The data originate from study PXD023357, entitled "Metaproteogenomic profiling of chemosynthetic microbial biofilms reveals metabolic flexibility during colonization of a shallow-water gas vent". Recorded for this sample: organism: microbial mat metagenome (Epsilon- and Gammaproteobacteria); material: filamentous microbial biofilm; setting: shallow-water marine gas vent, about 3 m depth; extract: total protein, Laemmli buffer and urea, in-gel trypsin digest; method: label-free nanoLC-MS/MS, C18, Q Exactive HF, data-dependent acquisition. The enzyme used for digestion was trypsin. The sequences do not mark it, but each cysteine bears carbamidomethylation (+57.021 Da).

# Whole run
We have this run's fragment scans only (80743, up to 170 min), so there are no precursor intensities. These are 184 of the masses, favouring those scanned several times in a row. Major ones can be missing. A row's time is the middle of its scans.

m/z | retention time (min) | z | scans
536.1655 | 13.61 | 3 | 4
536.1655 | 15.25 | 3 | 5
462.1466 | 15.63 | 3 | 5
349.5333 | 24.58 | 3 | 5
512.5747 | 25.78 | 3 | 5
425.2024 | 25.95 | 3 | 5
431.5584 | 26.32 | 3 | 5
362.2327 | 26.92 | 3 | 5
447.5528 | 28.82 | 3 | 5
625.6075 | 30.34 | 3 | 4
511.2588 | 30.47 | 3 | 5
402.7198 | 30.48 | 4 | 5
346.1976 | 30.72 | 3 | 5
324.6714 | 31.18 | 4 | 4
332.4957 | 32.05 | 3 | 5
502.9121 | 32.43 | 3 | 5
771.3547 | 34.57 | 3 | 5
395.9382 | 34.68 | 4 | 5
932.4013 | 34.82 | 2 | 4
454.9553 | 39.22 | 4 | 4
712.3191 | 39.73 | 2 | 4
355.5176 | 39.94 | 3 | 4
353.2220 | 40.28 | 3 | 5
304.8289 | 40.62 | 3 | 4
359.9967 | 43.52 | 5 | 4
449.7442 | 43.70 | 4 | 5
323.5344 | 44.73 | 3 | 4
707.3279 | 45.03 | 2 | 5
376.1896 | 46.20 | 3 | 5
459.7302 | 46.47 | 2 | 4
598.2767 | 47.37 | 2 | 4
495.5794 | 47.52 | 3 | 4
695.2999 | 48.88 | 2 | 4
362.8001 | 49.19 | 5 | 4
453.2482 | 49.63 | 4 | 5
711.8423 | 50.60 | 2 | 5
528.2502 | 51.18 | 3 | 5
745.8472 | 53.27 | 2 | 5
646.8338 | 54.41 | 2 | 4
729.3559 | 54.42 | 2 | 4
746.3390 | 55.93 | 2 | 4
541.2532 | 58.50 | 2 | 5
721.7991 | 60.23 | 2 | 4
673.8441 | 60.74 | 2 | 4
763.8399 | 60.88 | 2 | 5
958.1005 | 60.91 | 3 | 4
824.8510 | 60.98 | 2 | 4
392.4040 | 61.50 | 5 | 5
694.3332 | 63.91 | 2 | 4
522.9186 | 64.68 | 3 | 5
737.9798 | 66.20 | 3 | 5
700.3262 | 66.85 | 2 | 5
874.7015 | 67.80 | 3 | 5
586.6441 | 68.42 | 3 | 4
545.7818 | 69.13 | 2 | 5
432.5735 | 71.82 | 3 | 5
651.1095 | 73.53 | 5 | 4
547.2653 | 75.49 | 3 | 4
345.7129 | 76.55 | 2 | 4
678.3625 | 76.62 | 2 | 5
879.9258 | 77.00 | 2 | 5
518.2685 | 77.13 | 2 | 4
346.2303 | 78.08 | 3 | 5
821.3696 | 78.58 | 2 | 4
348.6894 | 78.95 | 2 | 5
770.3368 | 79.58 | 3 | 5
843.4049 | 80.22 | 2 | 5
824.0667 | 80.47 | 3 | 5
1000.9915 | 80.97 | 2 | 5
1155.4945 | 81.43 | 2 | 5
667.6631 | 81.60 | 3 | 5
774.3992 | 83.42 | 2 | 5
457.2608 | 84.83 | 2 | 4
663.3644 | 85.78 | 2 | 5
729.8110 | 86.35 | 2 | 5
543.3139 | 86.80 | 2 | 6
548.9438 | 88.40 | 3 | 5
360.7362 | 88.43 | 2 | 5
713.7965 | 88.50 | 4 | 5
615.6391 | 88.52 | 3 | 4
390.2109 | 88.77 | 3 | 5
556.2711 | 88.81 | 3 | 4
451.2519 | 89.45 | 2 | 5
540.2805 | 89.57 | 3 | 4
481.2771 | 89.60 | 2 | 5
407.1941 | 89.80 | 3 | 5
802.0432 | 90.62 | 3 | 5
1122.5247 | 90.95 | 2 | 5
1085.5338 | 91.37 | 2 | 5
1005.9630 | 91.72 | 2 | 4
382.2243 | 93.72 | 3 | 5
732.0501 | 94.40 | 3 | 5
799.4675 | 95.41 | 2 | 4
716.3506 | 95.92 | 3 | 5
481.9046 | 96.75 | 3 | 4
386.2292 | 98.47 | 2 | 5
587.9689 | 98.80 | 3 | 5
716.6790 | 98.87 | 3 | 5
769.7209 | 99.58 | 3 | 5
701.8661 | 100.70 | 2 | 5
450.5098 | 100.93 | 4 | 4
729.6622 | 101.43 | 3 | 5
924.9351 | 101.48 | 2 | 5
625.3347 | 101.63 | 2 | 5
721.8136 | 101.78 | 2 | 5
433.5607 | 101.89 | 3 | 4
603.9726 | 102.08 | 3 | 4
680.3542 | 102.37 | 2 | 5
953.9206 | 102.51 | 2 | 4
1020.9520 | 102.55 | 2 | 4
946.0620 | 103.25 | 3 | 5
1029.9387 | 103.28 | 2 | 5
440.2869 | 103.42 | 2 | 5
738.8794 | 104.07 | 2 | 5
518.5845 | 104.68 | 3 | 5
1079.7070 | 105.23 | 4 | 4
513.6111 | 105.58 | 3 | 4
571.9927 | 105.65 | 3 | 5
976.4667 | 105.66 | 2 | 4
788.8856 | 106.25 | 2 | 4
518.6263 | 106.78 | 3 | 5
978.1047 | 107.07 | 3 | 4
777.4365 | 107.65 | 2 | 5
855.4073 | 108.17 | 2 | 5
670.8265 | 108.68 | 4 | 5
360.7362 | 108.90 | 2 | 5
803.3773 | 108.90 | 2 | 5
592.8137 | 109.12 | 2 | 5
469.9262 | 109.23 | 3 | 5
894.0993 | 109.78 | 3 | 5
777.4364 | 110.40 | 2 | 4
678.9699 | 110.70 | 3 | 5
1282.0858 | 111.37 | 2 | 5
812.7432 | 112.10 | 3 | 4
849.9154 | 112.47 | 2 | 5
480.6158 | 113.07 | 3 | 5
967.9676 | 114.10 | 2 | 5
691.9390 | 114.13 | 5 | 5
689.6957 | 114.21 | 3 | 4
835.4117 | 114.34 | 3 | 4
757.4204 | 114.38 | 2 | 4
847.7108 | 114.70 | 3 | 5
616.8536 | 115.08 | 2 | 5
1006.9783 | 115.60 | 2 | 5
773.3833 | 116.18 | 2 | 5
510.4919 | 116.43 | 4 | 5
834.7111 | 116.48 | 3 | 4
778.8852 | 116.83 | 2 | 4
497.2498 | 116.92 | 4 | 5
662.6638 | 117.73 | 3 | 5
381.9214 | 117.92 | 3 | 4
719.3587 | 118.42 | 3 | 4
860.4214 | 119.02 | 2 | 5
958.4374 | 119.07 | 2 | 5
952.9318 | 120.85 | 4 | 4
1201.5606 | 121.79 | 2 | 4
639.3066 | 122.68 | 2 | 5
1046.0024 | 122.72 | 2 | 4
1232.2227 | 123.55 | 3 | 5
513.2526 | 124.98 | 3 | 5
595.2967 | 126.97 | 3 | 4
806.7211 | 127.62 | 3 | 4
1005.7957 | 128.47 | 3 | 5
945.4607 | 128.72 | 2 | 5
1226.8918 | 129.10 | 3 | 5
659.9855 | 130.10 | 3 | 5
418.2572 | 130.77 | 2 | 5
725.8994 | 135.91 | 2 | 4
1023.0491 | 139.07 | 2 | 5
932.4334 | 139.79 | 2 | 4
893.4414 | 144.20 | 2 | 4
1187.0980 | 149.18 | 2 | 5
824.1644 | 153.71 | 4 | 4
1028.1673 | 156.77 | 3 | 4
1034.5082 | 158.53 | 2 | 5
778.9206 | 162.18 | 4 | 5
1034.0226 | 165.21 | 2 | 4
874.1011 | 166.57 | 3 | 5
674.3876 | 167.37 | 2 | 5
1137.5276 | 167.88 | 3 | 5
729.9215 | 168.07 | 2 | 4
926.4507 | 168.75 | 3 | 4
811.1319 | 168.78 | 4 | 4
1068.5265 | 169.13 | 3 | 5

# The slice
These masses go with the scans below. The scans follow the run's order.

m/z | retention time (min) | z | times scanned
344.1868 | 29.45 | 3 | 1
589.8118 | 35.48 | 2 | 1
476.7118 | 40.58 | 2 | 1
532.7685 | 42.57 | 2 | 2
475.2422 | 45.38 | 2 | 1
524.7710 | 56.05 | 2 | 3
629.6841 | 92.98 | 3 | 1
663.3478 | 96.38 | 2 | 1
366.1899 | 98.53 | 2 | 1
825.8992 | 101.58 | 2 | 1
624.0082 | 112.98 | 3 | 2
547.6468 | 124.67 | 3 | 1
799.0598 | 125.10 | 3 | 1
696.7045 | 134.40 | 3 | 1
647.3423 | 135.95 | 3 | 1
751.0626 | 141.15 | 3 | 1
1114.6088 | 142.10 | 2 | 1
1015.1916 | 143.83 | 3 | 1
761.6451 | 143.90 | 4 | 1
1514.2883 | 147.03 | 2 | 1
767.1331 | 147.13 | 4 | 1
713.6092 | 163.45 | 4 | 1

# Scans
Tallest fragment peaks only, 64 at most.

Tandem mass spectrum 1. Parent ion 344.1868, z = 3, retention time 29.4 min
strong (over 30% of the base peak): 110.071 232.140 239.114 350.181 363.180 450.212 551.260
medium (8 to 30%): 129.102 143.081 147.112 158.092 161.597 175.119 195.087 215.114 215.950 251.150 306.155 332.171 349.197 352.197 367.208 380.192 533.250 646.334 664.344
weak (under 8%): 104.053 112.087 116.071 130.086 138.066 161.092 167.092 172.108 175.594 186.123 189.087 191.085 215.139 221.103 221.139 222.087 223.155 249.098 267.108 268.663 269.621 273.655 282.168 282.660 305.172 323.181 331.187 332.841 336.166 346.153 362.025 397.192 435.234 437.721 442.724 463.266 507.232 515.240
Peak annotations: y1 +R (175.12) | y2 +G (232.14) | y3 +M (363.18) | y4 +S (450.21) | y5 +T (551.26) | y6 +L (664.34) | b3 +KTH (367.21) | y1-NH3 (158.09) | y2-NH3 (215.11) | y3-NH3 (346.15) | y5-H2O (533.25) | y6-H2O (646.33) | y8-H2O²⁺ (442.72) | b3-H2O (349.20) | b3-NH3 (350.18) | b3-NH3²⁺ (175.59) | b4-NH3 (463.27) | b5-H2O²⁺ (282.17) | b5-NH3²⁺ (282.66) | internal TS-CO (161.09) | internal TS (189.09) | internal LT (215.14) | internal TH-H2O (221.10) | internal HL-CO (223.16) | internal TH (239.11) | internal HL (251.15) | internal THL (352.20) | M immonium (104.05) | H immonium (110.07) | R-NH3 immonium (112.09)
Putative peptide: KTHLTSMGR
Certainty: near certain

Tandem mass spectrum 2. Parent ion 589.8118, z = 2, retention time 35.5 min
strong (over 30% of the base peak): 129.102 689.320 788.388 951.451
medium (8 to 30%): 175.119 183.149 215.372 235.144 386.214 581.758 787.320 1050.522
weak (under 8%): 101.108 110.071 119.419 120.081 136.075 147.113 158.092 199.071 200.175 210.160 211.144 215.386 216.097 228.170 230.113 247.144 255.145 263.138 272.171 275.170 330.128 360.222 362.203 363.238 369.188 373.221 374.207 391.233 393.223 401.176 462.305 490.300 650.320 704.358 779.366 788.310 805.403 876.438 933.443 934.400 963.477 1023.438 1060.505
Peak annotations: y1 +R (175.12) | y2 +P (272.17) | y3 +N (386.21) | y6 +TSD (689.32) | y7 +V (788.39) | y8 +Y (951.45) | y9 +V (1050.52) | b2 +KV (228.17) | b3 +Y (391.23) | b4 +V (490.30) | y1-NH3 (158.09) | y2-NH3 (255.15) | y3-NH3 (369.19) | y8-H2O (933.44) | b2-H2O (210.16) | b2-NH3 (211.14) | b3-H2O (373.22) | b3-NH3 (374.21) | a1 (101.11) | a2 (200.18) | a3 (363.24) | a4 (462.31) | internal VY-CO (235.14) | internal VY (263.14) | Y immonium (136.08)
Putative peptide: KVYVTSDNPR
Certainty: near certain
Likely interfering peptide: REDEQEFAR/2 at m/z 590.27, with y3 (393.22) | b3 (401.18) | y5 (650.32) | y6 (779.37) | b6 (787.32) | y8 (1023.44)

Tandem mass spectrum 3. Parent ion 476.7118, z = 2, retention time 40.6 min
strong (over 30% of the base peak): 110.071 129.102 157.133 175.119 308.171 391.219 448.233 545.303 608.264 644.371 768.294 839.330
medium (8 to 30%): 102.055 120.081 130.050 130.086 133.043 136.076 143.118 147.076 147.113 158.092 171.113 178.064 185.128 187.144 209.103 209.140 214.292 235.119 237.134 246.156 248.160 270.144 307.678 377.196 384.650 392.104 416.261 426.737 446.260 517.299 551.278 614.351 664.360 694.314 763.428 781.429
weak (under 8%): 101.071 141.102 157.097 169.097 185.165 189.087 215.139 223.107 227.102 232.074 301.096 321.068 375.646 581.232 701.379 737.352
Peak annotations: y1 +R (175.12) | y2 +A (246.16) | y3 +M (377.20) | y4 +A (448.23) | y5 +C (608.26) | y6 +C (768.29) | y6²⁺ (384.65) | y7 +A (839.33) | b2 +IA (185.13) | y1-NH3 (158.09) | a2 (157.13) | internal ACC (392.10) | C(cam) immonium (133.04)
Putative peptide: IACCAMAR
Certainty: near certain

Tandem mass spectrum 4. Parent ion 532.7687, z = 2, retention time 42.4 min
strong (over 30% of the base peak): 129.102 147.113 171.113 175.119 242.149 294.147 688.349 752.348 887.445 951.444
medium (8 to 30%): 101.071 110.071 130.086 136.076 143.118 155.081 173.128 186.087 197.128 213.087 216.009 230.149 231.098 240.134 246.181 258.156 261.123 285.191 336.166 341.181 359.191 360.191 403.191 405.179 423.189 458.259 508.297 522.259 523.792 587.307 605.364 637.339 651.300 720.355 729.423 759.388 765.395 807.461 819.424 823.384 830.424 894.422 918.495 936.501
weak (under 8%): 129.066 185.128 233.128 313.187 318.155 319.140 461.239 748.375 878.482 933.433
Peak annotations: y1 +K (147.11) | y2 +M(ox) (294.15) | y3 +E (423.19) | y4 +V (522.26) | y5 +E (651.30) | y6 +T (752.35) | y7 +A (823.38) | y8 +A (894.42) | y9 +G (951.44) | b2 +LG (171.11) | b3 +A (242.15) | b4 +A (313.19) | y1-H2O (129.10) | y1-NH3 (130.09) | y2-CH4SO (230.15) | y3-CH4SO (359.19) | y3-H2O (405.18) | y4-CH4SO (458.26) | y5-CH4SO (587.31) | y6-CH4SO (688.35) | y7-CH4SO (759.39) | y7-H2O²⁺ (403.19) | y8-CH4SO (830.42) | y9-CH4SO (887.45) | y9-H2O (933.43) | a2 (143.12) | a4 (285.19)
Putative peptide: LGAATEVEM(ox)K
Certainty: near certain

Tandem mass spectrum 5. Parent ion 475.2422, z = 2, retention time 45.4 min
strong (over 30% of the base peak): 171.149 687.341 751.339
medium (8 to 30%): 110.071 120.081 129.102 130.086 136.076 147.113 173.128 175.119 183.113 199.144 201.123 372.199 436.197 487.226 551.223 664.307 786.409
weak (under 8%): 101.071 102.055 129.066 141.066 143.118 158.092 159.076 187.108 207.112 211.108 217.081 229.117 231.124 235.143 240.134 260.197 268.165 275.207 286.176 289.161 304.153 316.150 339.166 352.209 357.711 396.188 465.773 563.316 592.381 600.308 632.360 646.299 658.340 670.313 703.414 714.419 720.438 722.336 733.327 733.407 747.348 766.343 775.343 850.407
Peak annotations: y1 +R (175.12) | y2 +N (289.16) | y3 +M(ox) (436.20) | y4 +D (551.22) | y5 +L (664.31) | y6 +S (751.34) | y7 +V (850.41) | b2 +VV (199.14) | b3 +S (286.18) | y1-NH3 (158.09) | y3-CH4SO (372.20) | y4-CH4SO (487.23) | y5-CH4SO (600.31) | y5-H2O (646.30) | y6-CH4SO (687.34) | y6-H2O (733.33) | y7-CH4SO (786.41) | b3-H2O (268.17) | a2 (171.15) | internal SLD (316.15)
Putative peptide: VVSLDM(ox)NR
Certainty: near certain

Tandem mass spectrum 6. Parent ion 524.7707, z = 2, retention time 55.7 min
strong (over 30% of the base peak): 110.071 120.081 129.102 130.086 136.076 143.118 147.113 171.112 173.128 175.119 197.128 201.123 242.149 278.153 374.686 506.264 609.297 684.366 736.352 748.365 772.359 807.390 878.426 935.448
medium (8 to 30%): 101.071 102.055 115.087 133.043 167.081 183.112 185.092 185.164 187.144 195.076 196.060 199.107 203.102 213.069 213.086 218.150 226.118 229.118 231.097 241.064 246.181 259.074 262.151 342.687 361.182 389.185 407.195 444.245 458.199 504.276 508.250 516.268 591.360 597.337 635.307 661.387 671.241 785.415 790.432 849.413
Against scan 4, the neutral mass is about 16.00 Da lighter. Recurring here: that scan's b2, b3 and y1. Shifted by that mass: scan 4's y2 to 278.15, y3 to 407.20, y4 to 506.26, y5 to 635.31, y6 to 736.35.
Peak annotations: y1 +K (147.11) | y2 +M (278.15) | y3 +E (407.20) | y4 +V (506.26) | y5 +E (635.31) | y6 +T (736.35) | y7 +A (807.39) | y8 +A (878.43) | y9 +G (935.45) | b2 +LG (171.11) | b3 +A (242.15) | y1-H2O (129.10) | y1-NH3 (130.09) | y3-H2O (389.19) | a2 (143.12) | E immonium (102.06)
Putative peptide: LGAATEVEMK
Certainty: near certain

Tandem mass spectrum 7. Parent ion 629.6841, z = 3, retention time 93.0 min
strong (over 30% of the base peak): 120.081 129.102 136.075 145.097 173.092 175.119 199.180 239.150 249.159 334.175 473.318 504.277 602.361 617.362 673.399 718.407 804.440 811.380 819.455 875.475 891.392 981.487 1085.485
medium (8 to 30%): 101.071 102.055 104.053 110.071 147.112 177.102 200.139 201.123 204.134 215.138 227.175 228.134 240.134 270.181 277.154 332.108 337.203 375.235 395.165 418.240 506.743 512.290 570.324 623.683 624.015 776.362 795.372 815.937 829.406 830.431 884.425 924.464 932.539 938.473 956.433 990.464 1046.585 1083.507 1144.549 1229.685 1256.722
Peak annotations: y1 +R (175.12) | y3 +TV (375.24) | y4 +E (504.28) | y5 +I (617.36) | y6 +T (718.41) | y7 +T (819.46) | y8 +I (932.54) | y9 +N (1046.59) | y11 +PL (1256.72) | y14²⁺ +MDK (815.94) | b2-H2O (239.15) | b2-NH3 (240.13) | b2-H2O²⁺ (120.08) | b8-NH3 (938.47) | a1 (101.07) | parent-H2O³⁺ (623.68) | E immonium (102.06) | M immonium (104.05) | parent-H2O³⁺+i (624.02)
Putative peptide: QKMDKPLNITTIETVR
Certainty: near certain
Likely interfering peptide: EQHFITGAQAMAEAVKR/3 at m/z 629.66, with b3 (395.17) | y4 (473.32) | y5 (602.36) | y6 (673.40) | y7 (804.44) | y8 (875.48) | b8 (884.43)

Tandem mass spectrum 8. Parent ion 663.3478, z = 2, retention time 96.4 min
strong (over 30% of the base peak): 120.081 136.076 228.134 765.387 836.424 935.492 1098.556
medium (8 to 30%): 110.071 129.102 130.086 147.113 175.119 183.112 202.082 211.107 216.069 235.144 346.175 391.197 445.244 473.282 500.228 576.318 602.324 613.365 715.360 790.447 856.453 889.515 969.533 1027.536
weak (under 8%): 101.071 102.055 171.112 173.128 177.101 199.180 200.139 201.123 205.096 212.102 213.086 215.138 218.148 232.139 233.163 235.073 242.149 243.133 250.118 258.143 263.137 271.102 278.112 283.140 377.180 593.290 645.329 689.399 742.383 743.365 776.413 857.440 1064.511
Peak annotations: y1 +R (175.12) | y2 +G (232.14) | y4 +QI (473.28) | y5 +E (602.32) | y6 +Y (765.39) | y7 +A (836.42) | y8 +V (935.49) | y9 +Y (1098.56) | b2 +LN (228.13) | b3 +Y (391.20) | b2-NH3 (211.11) | a2 (200.14) | internal VA (171.11) | internal YV-CO (235.14) | internal QI (242.15) | internal NY-CO (250.12) | internal YV (263.14) | internal NY (278.11) | internal NYV (377.18) | Q immonium (101.07) | E immonium (102.06) | Y immonium (136.08)
Putative peptide: LNYVAYEQIGR
Certainty: near certain

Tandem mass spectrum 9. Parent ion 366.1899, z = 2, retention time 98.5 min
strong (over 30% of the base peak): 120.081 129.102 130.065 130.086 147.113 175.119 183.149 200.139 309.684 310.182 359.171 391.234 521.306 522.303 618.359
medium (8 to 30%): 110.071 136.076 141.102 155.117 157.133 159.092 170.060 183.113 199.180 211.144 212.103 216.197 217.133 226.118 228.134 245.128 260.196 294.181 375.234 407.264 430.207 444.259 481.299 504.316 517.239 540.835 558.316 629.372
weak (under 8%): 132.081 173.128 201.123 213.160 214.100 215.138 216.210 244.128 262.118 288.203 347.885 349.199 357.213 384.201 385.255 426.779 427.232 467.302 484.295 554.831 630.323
Peak annotations: nothing assigned
Putative peptide: unassigned

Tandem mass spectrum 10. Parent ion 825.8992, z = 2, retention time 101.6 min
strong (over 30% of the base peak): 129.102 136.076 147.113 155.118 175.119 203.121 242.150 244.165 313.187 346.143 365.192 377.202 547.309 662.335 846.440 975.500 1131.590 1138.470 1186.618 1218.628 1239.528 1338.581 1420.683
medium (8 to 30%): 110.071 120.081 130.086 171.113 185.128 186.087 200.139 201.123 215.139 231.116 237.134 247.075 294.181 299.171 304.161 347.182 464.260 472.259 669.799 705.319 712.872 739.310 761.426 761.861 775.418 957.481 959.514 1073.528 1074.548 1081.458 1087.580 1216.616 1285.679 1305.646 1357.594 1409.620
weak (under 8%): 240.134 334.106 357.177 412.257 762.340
Peak annotations: y1 +K (147.11) | y3 +TE (377.20) | y5 +GI (547.31) | y6 +D (662.34) | y7 +I (775.42) | y9 +EA (975.50) | y11 +GV (1131.59) | y12 +S (1218.63) | y13 +S (1305.65) | y14 +D (1420.68) | b2 +VM (231.12) | b3 +D (346.14) | y1-H2O (129.10) | y1-NH3 (130.09) | y9-H2O (957.48) | a2 (203.12) | internal GI (171.11) | internal AI (185.13) | internal IT (215.14) | internal MD (247.08) | internal MDS (334.11) | internal GVEA (357.18)
Putative peptide: VMDSSGVEAIDGITEK
Certainty: near certain

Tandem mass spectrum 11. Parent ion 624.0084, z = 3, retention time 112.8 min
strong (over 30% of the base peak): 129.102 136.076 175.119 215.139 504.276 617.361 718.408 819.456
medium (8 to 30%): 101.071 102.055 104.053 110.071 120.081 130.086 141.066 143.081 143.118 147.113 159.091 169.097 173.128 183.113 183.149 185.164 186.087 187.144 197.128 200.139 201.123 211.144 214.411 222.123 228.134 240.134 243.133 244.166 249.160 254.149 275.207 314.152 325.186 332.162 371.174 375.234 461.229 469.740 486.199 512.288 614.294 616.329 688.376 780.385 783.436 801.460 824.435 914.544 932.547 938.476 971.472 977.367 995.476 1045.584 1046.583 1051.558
Compared with scan 7, this peptide measures about 17.03 Da lighter. Recurring here: scan 7's y1, y3, y4, y5, y6, y7, y8 and y9.
Peak annotations: y1 +R (175.12) | y3 +TV (375.23) | y4 +E (504.28) | y5 +I (617.36) | y6 +T (718.41) | y7 +T (819.46) | y8 +I (932.55) | y9 +N (1046.58) | b2 +(pyro)-QK (240.13) | b3 +M (371.17) | b4 +D (486.20) | b5 +K (614.29) | b7 +PL (824.44) | b8 +N (938.48) | b8²⁺ (469.74) | b9 +I (1051.56) | b2-H2O (222.12) | b8-NH3²⁺ (461.23) | internal TV-CO (173.13) | internal TV-H2O (183.11) | internal PL-CO (183.15) | internal IT-CO (187.14) | internal IT-H2O (197.13) | internal LN-CO (200.14) | internal TV (201.12) | internal PL (211.14) | internal IT (215.14) | internal LN (228.13) | internal IE (243.13) | internal PLN (325.19) | Q immonium (101.07) | E immonium (102.06) | M immonium (104.05)
Putative peptide: (pyro)-QKMDKPLNITTIETVR
Certainty: near certain

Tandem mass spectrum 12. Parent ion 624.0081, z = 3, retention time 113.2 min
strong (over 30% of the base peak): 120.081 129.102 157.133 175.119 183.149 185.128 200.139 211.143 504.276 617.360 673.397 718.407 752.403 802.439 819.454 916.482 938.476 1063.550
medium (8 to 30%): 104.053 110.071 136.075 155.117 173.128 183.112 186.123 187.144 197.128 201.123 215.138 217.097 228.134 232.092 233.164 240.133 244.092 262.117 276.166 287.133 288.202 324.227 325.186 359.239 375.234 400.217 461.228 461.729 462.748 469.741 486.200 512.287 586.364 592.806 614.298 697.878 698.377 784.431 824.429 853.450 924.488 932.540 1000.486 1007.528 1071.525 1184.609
The same precursor as scan 11 and at about the same time. The peaks in common include scan 11's b8²⁺, y1, y3, y4, y5, y6, y7 and y8.
Peak annotations: y1 +R (175.12) | y3 +TV (375.23) | y4 +E (504.28) | y5 +I (617.36) | y6 +T (718.41) | y7 +T (819.45) | y8 +I (932.54) | b2 +(pyro)-QK (240.13) | b4 +MD (486.20) | b5 +K (614.30) | b7 +PL (824.43) | b8 +N (938.48) | b8²⁺ (469.74) | b8-NH3²⁺ (461.23) | internal PLN (325.19) | M immonium (104.05)
Putative peptide: (pyro)-QKMDKPLNITTIETVR
Certainty: near certain

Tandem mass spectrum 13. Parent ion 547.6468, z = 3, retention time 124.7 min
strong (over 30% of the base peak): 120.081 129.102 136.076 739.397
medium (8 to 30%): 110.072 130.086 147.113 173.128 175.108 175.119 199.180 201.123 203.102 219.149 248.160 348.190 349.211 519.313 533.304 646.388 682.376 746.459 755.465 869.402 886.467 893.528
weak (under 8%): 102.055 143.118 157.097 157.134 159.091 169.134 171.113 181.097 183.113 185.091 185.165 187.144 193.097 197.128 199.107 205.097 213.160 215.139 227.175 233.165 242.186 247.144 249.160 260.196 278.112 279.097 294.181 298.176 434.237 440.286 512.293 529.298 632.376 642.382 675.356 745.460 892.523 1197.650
Peak annotations: y1 +K (147.11) | y2 +T (248.16) | y3 +T (349.21) | y3²⁺ (175.11) | y5 +GL (519.31) | y6 +Y (682.38) | y7 +G (739.40) | y8 +F (886.47) | y11 +PTL (1197.65) | b2 +TT (203.10) | b6 (642.38) | b7 +L (755.47) | y1-H2O (129.10) | y1-NH3 (130.09) | b2-H2O (185.09) | b3-H2O (298.18) | internal GL-CO (143.12) | internal GL (171.11) | internal PT-H2O (181.10) | internal TL-CO (187.14) | internal TL-H2O (197.13) | internal PT (199.11) | internal FG (205.10) | internal TL (215.14) | internal LK (242.19) | internal GYG (278.11) | internal TLKP (440.29) | F immonium (120.08) | Y immonium (136.08)
Putative peptide: TTLKPTLFGYGLTTK
Certainty: near certain

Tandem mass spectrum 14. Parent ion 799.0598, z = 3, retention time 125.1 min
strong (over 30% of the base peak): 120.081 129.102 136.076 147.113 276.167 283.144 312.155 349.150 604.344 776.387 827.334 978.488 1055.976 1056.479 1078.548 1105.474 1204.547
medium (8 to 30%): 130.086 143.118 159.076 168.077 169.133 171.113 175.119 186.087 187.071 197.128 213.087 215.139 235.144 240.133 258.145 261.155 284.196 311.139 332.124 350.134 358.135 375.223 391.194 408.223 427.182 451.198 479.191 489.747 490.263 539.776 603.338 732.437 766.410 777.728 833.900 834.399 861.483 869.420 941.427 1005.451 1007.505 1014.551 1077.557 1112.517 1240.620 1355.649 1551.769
Peak annotations: y1 +K (147.11) | y3 +VE (375.22) | y5 +EV (603.34) | y8 +EM(ox)K (1007.51) | y9 +A (1078.55) | y9²⁺ (539.78) | b2 +DA (187.07) | b4 +GN (358.14) | b10 (1105.47) | b11 +V (1204.55) | y1-H2O (129.10) | y1-NH3 (130.09) | y2-H2O (258.15) | y9-CH4SO (1014.55) | a2 (159.08) | parent-CH4SO³⁺ (777.73) | internal VIA (284.20) | F immonium (120.08)
Putative peptide: DAGNLDKFDEVIAEM(ox)KEVVEK
Certainty: very likely

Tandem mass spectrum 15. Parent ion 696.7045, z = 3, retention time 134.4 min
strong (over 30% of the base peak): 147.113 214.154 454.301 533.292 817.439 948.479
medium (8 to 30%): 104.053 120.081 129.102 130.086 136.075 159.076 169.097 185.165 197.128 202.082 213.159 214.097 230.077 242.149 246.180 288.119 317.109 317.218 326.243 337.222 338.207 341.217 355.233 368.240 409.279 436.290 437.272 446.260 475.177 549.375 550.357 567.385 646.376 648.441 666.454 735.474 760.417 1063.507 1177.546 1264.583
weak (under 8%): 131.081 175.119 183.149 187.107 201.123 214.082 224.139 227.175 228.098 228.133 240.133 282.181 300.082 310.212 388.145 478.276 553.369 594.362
Peak annotations: y1 +K (147.11) | y2 +V (246.18) | y3 +A (317.22) | y4 +E (446.26) | y5 +S (533.29) | y6 +I (646.38) | y7 +N (760.42) | y8 +G (817.44) | y9 +M (948.48) | y10 +D (1063.51) | y11 +N (1177.55) | y12 +S (1264.58) | b2 +QI (242.15) | b3 +I (355.23) | b4 +V (454.30) | b5 +I (567.39) | b6 +V (666.45) | y1-H2O (129.10) | y1-NH3 (130.09) | b2-H2O (224.14) | b3-H2O (337.22) | b3-NH3 (338.21) | b4-H2O (436.29) | b4-NH3 (437.27) | b5-H2O (549.38) | b5-NH3 (550.36) | b6-H2O (648.44) | b7-H2O (735.47) | a2 (214.15) | internal SA-CO (131.08) | internal SA (159.08) | internal VS-H2O (169.10) | internal IV-CO (185.17) | internal VS (187.11) | internal IS (201.12) | internal SN (202.08) | internal IV (213.16) | internal II (227.18) | internal NI (228.13) | internal ND (230.08) | internal SEA (288.12) | internal SND (317.11) | internal IIV (326.24) | internal ASND (388.15) | M immonium (104.05)
Putative peptide: QIIVIVSASNDMGNISEAVK
Certainty: near certain

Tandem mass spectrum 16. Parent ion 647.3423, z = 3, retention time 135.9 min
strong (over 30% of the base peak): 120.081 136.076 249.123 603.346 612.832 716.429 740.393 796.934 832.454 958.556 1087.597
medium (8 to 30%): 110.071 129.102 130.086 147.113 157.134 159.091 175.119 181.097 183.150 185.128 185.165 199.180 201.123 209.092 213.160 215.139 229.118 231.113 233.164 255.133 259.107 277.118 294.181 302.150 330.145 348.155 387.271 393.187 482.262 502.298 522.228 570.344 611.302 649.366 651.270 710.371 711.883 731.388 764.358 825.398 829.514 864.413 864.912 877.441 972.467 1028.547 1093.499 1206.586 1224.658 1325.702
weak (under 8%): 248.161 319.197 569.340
Peak annotations: y1 +R (175.12) | y3 +LV (387.27) | y4 +D (502.30) | y5 +T (603.35) | y6 +I (716.43) | y7 +I (829.51) | y8 +E (958.56) | y9 +E (1087.60) | y10 +H (1224.66) | y10²⁺ (612.83) | y11 +T (1325.70) | y12²⁺ +P (711.88) | y13²⁺ +G (740.39) | y14²⁺ +L (796.93) | y15²⁺ +A (832.45) | b2 +EF (277.12) | b3 +A (348.16) | y13-H2O²⁺ (731.39) | b2-H2O (259.11) | b3-H2O (330.15) | b10-H2O (1093.50) | b11-H2O (1206.59) | a2 (249.12) | internal AL-CO (157.13) | internal AL (185.13) | internal LV-CO (185.17) | internal DL-CO (201.12) | internal LV (213.16) | internal IT (215.14) | internal DL (229.12) | internal GPTH (393.19) | H immonium (110.07) | F immonium (120.08)
Putative peptide: EFALGPTHEEIITDLVR
Certainty: near certain

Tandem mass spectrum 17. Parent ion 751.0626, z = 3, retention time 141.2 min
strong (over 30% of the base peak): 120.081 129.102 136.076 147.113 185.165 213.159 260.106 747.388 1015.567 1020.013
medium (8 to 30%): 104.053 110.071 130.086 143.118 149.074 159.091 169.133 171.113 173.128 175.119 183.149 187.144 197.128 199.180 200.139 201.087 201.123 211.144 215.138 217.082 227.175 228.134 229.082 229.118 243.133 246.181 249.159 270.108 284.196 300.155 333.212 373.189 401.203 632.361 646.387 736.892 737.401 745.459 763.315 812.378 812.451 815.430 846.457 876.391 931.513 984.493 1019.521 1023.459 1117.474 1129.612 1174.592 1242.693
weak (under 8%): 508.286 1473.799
Peak annotations: y1 +K (147.11) | y2 +V (246.18) | y3 +S (333.21) | y6 +GEI (632.36) | y10 (1015.57) | y10²⁺ (508.29) | y11 +N (1129.61) | y19²⁺ (984.49) | y20²⁺ +A (1020.01) | b2 +VI (213.16) | b3 +A (284.20) | y1-H2O (129.10) | y1-NH3 (130.09) | y4-NH3²⁺ (215.14) | a2 (185.17) | internal GEI (300.16) | internal IASE (401.20)
Putative peptide: VIASELLEVGSNGLVNGEISVK with an aluminium ion in place of three protons (+23.958 Da) (unlocalised)
Certainty: toss-up

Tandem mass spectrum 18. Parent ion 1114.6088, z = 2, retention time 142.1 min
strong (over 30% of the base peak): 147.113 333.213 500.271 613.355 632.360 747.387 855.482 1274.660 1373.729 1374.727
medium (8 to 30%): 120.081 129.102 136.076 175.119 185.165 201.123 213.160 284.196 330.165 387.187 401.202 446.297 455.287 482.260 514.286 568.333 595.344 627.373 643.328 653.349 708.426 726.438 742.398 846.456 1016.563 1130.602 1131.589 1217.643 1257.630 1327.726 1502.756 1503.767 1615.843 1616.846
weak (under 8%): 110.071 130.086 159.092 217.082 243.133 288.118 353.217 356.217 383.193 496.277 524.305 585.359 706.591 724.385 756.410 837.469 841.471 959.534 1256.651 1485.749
Peak annotations: y1 +K (147.11) | y3 +SV (333.21) | y4 +I (446.30) | y6 +GE (632.36) | y7 +N(deam) (747.39) | y8 +V (846.46) | y9 +L (959.53) | y10 +G (1016.56) | y11 +N (1130.60) | y12 +S (1217.64) | y13 +G (1274.66) | y14 +V (1373.73) | y15 +E (1502.76) | y16 +L (1615.84) | b2 +VI (213.16) | b3 +A (284.20) | b5 +SE (500.27) | b6 +L (613.36) | b7 +L (726.44) | b8 +E (855.48) | y1-H2O (129.10) | y1-NH3 (130.09) | y13-H2O (1256.65) | y13-NH3 (1257.63) | y15-NH3 (1485.75) | b4-H2O (353.22) | b5-H2O (482.26) | b6-H2O (595.34) | b7-H2O (708.43) | b8-H2O (837.47) | a2 (185.17) | a6 (585.36) | internal IS (201.12) | internal SE (217.08) | internal EL (243.13) | internal ASE (288.12) | internal SEL (330.17) | internal ELL (356.22) | internal GEIS (387.19) | internal IASE (401.20) | internal LLEV (455.29) | y14+i (1374.73) | y15+i (1503.77) | y16+i (1616.85)
Putative peptide: VIASELLEVGSNGLVN(deam)GEISVK
Certainty: near certain

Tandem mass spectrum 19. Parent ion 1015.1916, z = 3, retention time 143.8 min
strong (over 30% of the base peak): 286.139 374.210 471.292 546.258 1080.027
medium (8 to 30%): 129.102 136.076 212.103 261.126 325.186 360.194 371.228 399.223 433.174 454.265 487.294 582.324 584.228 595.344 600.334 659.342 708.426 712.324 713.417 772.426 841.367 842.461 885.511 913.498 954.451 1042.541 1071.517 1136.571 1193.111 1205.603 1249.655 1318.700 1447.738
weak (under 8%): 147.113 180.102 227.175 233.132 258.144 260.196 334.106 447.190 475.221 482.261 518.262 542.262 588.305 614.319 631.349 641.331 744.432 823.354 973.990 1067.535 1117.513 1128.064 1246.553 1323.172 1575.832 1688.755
Peak annotations: y1 +K (147.11) | y2 +L (260.20) | y4 +PN (471.29) | y5 +E (600.33) | y6 +I (713.42) | y7 +E (842.46) | y8 +A (913.50) | y9 +E (1042.54) | y10 +Y (1205.60) | y12 +EI (1447.74) | y13 +K (1575.83) | y16²⁺ +ENQ (973.99) | y18²⁺ +PD (1080.03) | y19²⁺ +L (1136.57) | y20²⁺ +L (1193.11) | y21²⁺ +I (1249.66) | y22²⁺ +M(ox) (1323.17) | b3 +ADV (286.14) | b4 +I (399.22) | b5 +M(ox) (546.26) | b6 +I (659.34) | b7 +L (772.43) | b8 +L (885.51) | y1-H2O (129.10) | y4-NH3 (454.27) | y5-H2O (582.32) | y18-NH3²⁺ (1071.52) | y19-NH3²⁺ (1128.06) | b5-CH4SO (482.26) | b6-CH4SO (595.34) | b6-H2O (641.33) | b7-CH4SO (708.43) | a3 (258.14) | a4 (371.23) | a5 (518.26) | a6 (631.35) | a7 (744.43) | internal PN (212.10) | internal IL (227.18) | internal IM(ox)-CO (233.13) | internal IM(ox) (261.13) | internal PNL (325.19) | internal VIM(ox) (360.19) | internal IM(ox)I (374.21) | internal DVIM(ox) (475.22) | internal IM(ox)IL (487.29) | internal PDENQ (584.23) | internal PDENQK (712.32) | Y immonium (136.08)
Putative peptide: ADVIM(ox)ILLPDENQKEIYEAEIEPNLK
Certainty: near certain

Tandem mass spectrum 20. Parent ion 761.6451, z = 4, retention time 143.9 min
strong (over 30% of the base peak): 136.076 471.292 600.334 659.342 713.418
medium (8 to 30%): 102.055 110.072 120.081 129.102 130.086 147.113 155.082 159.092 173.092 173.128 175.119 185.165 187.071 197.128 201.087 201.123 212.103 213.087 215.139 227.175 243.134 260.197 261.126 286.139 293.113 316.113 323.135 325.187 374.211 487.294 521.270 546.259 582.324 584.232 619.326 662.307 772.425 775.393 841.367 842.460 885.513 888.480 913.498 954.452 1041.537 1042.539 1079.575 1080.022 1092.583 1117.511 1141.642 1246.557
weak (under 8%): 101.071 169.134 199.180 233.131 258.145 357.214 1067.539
Same neutral mass as scan 19, in a different charge state and at about the same time. Recurring here: that scan's y2, y4, y5, y6, y7, y8, y9 and y18²⁺.
Peak annotations: y1 +K (147.11) | y2 +L (260.20) | y4 +PN (471.29) | y5 +E (600.33) | y6 +I (713.42) | y6²⁺ (357.21) | y7 +E (842.46) | y8 +A (913.50) | y9 +E (1042.54) | y18²⁺ (1080.02) | b2 +AD (187.07) | b3 +V (286.14) | b5 +IM(ox) (546.26) | b6 +I (659.34) | b7 +L (772.43) | b8 +L (885.51) | y1-H2O (129.10) | y1-NH3 (130.09) | y5-H2O (582.32) | b10-H2O (1079.58) | a3 (258.15) | internal EA-CO (173.09) | internal IL-CO (199.18) | internal EA (201.09) | internal PN (212.10) | internal PD (213.09) | internal EI-CO (215.14) | internal IL (227.18) | internal IM(ox)-CO (233.13) | internal EI (243.13) | internal IM(ox) (261.13) | internal YE (293.11) | internal PNL (325.19) | internal IM(ox)I (374.21) | internal IM(ox)IL (487.29) | internal PDENQ (584.23) | Q immonium (101.07) | E immonium (102.06) | Y immonium (136.08)
Putative peptide: ADVIM(ox)ILLPDENQKEIYEAEIEPNLK
Certainty: near certain

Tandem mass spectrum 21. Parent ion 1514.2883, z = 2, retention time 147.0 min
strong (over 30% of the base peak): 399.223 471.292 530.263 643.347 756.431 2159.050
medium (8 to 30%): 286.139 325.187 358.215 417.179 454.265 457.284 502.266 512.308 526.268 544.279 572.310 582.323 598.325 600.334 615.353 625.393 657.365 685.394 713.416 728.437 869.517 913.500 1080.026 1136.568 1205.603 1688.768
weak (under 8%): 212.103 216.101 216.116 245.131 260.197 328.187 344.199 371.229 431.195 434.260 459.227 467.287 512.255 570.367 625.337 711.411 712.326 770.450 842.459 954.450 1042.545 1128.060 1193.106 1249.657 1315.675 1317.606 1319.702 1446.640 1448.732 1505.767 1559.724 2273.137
Against scan 20, the neutral mass is about 15.99 Da lighter. Recurring here: that scan's y2, y4, y5, y6, y7, y8, y9 and y18²⁺. Moved by the same mass: scan 20's b5 to 530.26, b6 to 643.35, b7 to 756.43, b8 to 869.52.
Peak annotations: y2 +LK (260.20) | y4 +PN (471.29) | y5 +E (600.33) | y6 +I (713.42) | y7 +E (842.46) | y8 +A (913.50) | y9 +E (1042.55) | y10 +Y (1205.60) | y18 (2159.05) | y18²⁺ (1080.03) | y19²⁺ +L (1136.57) | y20²⁺ +L (1193.11) | y21²⁺ +I (1249.66) | b3 +ADV (286.14) | b4 +I (399.22) | b5 +M (530.26) | b6 +I (643.35) | b7 +L (756.43) | b8 +L (869.52) | y4-NH3 (454.27) | y5-H2O (582.32) | y19-NH3²⁺ (1128.06) | b5-H2O (512.26) | b6-H2O (625.34) | a4 (371.23) | a5 (502.27) | a6 (615.35) | a7 (728.44) | parent-NH3²⁺ (1505.77) | internal PN (212.10) | internal IM (245.13) | internal PNL (325.19) | internal DVI (328.19) | internal VIM (344.20) | internal IMI (358.22) | internal VIMI (457.28) | internal DVIM (459.23) | internal PDENQK (712.33)
Putative peptide: ADVIMILLPDENQKEIYEAEIEPNLK
Certainty: near certain

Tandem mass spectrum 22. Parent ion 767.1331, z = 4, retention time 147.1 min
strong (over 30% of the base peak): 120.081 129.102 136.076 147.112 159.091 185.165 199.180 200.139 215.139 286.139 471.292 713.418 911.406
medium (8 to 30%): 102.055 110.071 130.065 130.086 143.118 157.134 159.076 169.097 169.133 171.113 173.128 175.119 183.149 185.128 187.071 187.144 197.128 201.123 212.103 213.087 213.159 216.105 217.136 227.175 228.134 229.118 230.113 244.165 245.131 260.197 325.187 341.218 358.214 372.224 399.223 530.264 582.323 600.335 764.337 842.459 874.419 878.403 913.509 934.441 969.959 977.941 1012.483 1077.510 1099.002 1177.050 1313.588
Relative to scan 21, the neutral mass is about 37.94 Da heavier. The peaks in common include that scan's b3, b4, b5, y2, y4, y5, y6 and y7. Moved by the same mass, divided by the ion's charge: that scan's y18²⁺ to 1099.00.
Peak annotations: y1 +K (147.11) | y2 +L (260.20) | y4 +PN (471.29) | y5 +E (600.34) | y6 +I (713.42) | y7 +E (842.46) | y18²⁺ (1099.00) | b2 +AD (187.07) | b3 +V (286.14) | b4 +I (399.22) | b5 +M (530.26) | b15²⁺ (874.42) | b17²⁺ +IY (1012.48) | b20²⁺ +EAE (1177.05) | y1-H2O (129.10) | y1-NH3 (130.09) | y5-H2O (582.32) | a2 (159.08) | internal PNL (325.19) | internal IMI (358.21) | E immonium (102.06) | Y immonium (136.08)
Putative peptide: ADVIMILLPDENQKEIYEAEIEPNLK, carrying a calcium ion in place of two protons (+37.947 Da) at an undetermined site
Certainty: very likely

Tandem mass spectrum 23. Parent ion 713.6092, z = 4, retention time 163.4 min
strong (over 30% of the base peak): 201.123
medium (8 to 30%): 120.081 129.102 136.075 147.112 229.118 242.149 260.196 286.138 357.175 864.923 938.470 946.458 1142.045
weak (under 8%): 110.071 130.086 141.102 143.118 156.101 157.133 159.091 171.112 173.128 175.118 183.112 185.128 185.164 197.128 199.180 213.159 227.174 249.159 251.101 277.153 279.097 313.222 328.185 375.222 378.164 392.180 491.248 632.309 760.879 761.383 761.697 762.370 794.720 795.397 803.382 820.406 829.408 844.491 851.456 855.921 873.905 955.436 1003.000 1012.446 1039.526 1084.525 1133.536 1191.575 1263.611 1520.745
Peak annotations: y1 +K (147.11) | y2 +L (260.20) | y3 +D (375.22) | y8 (938.47) | y9 +T (1039.53) | y11 +SH (1263.61) | y11²⁺ (632.31) | y14 +SGI (1520.75) | y14²⁺ (760.88) | y15²⁺ +H (829.41) | y16²⁺ +A (864.92) | y17²⁺ +Y (946.46) | y18²⁺ +I (1003.00) | y19²⁺ +Y (1084.53) | y20²⁺ +D (1142.05) | y20³⁺ (761.70) | y21²⁺ +V (1191.58) | y21³⁺ (794.72) | b2 +DI (229.12) | b3 +G (286.14) | b4 +A (357.18) | y1-H2O (129.10) | y1-NH3 (130.09) | y15-H2O²⁺ (820.41) | y16-H2O²⁺ (855.92) | y20-NH3²⁺ (1133.54) | a2 (201.12) | internal IG-CO (143.12) | internal AL-CO (157.13) | internal IG (171.11) | internal AL (185.13) | internal LV-CO (185.16) | internal LV (213.16) | internal IGA (242.15) | internal YI-CO (249.16) | internal DY-CO (251.10) | internal YI (277.15) | internal DY (279.10) | internal LVD (328.19) | internal VDY (378.16) | internal DYI (392.18) | internal LVDY (491.25) | H immonium (110.07) | F immonium (120.08) | Y immonium (136.08)
Putative peptide: DIGALVDYIYAHSGISHTSTFLDDLK
Certainty: near certain

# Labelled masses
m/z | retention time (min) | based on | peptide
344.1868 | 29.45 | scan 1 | KTHLTSMGR
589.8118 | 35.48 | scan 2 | KVYVTSDNPR
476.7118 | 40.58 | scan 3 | IACCAMAR
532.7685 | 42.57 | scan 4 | LGAATEVEM(ox)K
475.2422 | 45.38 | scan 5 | VVSLDM(ox)NR
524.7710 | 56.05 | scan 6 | LGAATEVEMK
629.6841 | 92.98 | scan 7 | QKMDKPLNITTIETVR
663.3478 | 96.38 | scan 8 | LNYVAYEQIGR
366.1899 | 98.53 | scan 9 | no label
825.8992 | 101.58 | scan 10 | VMDSSGVEAIDGITEK
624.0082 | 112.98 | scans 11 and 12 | (pyro)-QKMDKPLNITTIETVR
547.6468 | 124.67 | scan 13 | TTLKPTLFGYGLTTK
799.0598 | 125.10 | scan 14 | DAGNLDKFDEVIAEM(ox)KEVVEK
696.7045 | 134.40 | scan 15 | QIIVIVSASNDMGNISEAVK
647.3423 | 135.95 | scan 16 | EFALGPTHEEIITDLVR
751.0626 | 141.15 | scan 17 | VIASELLEVGSNGLVNGEISVK + an aluminium ion in place of three protons (+23.958 Da) (site open) (only a guess)
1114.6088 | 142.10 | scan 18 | VIASELLEVGSNGLVN(deam)GEISVK
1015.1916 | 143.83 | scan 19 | ADVIM(ox)ILLPDENQKEIYEAEIEPNLK
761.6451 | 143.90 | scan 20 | ADVIM(ox)ILLPDENQKEIYEAEIEPNLK
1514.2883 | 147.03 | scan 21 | ADVIMILLPDENQKEIYEAEIEPNLK
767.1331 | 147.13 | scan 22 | ADVIMILLPDENQKEIYEAEIEPNLK, carrying a calcium ion in place of two protons (+37.947 Da) at an undetermined site
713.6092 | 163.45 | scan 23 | DIGALVDYIYAHSGISHTSTFLDDLK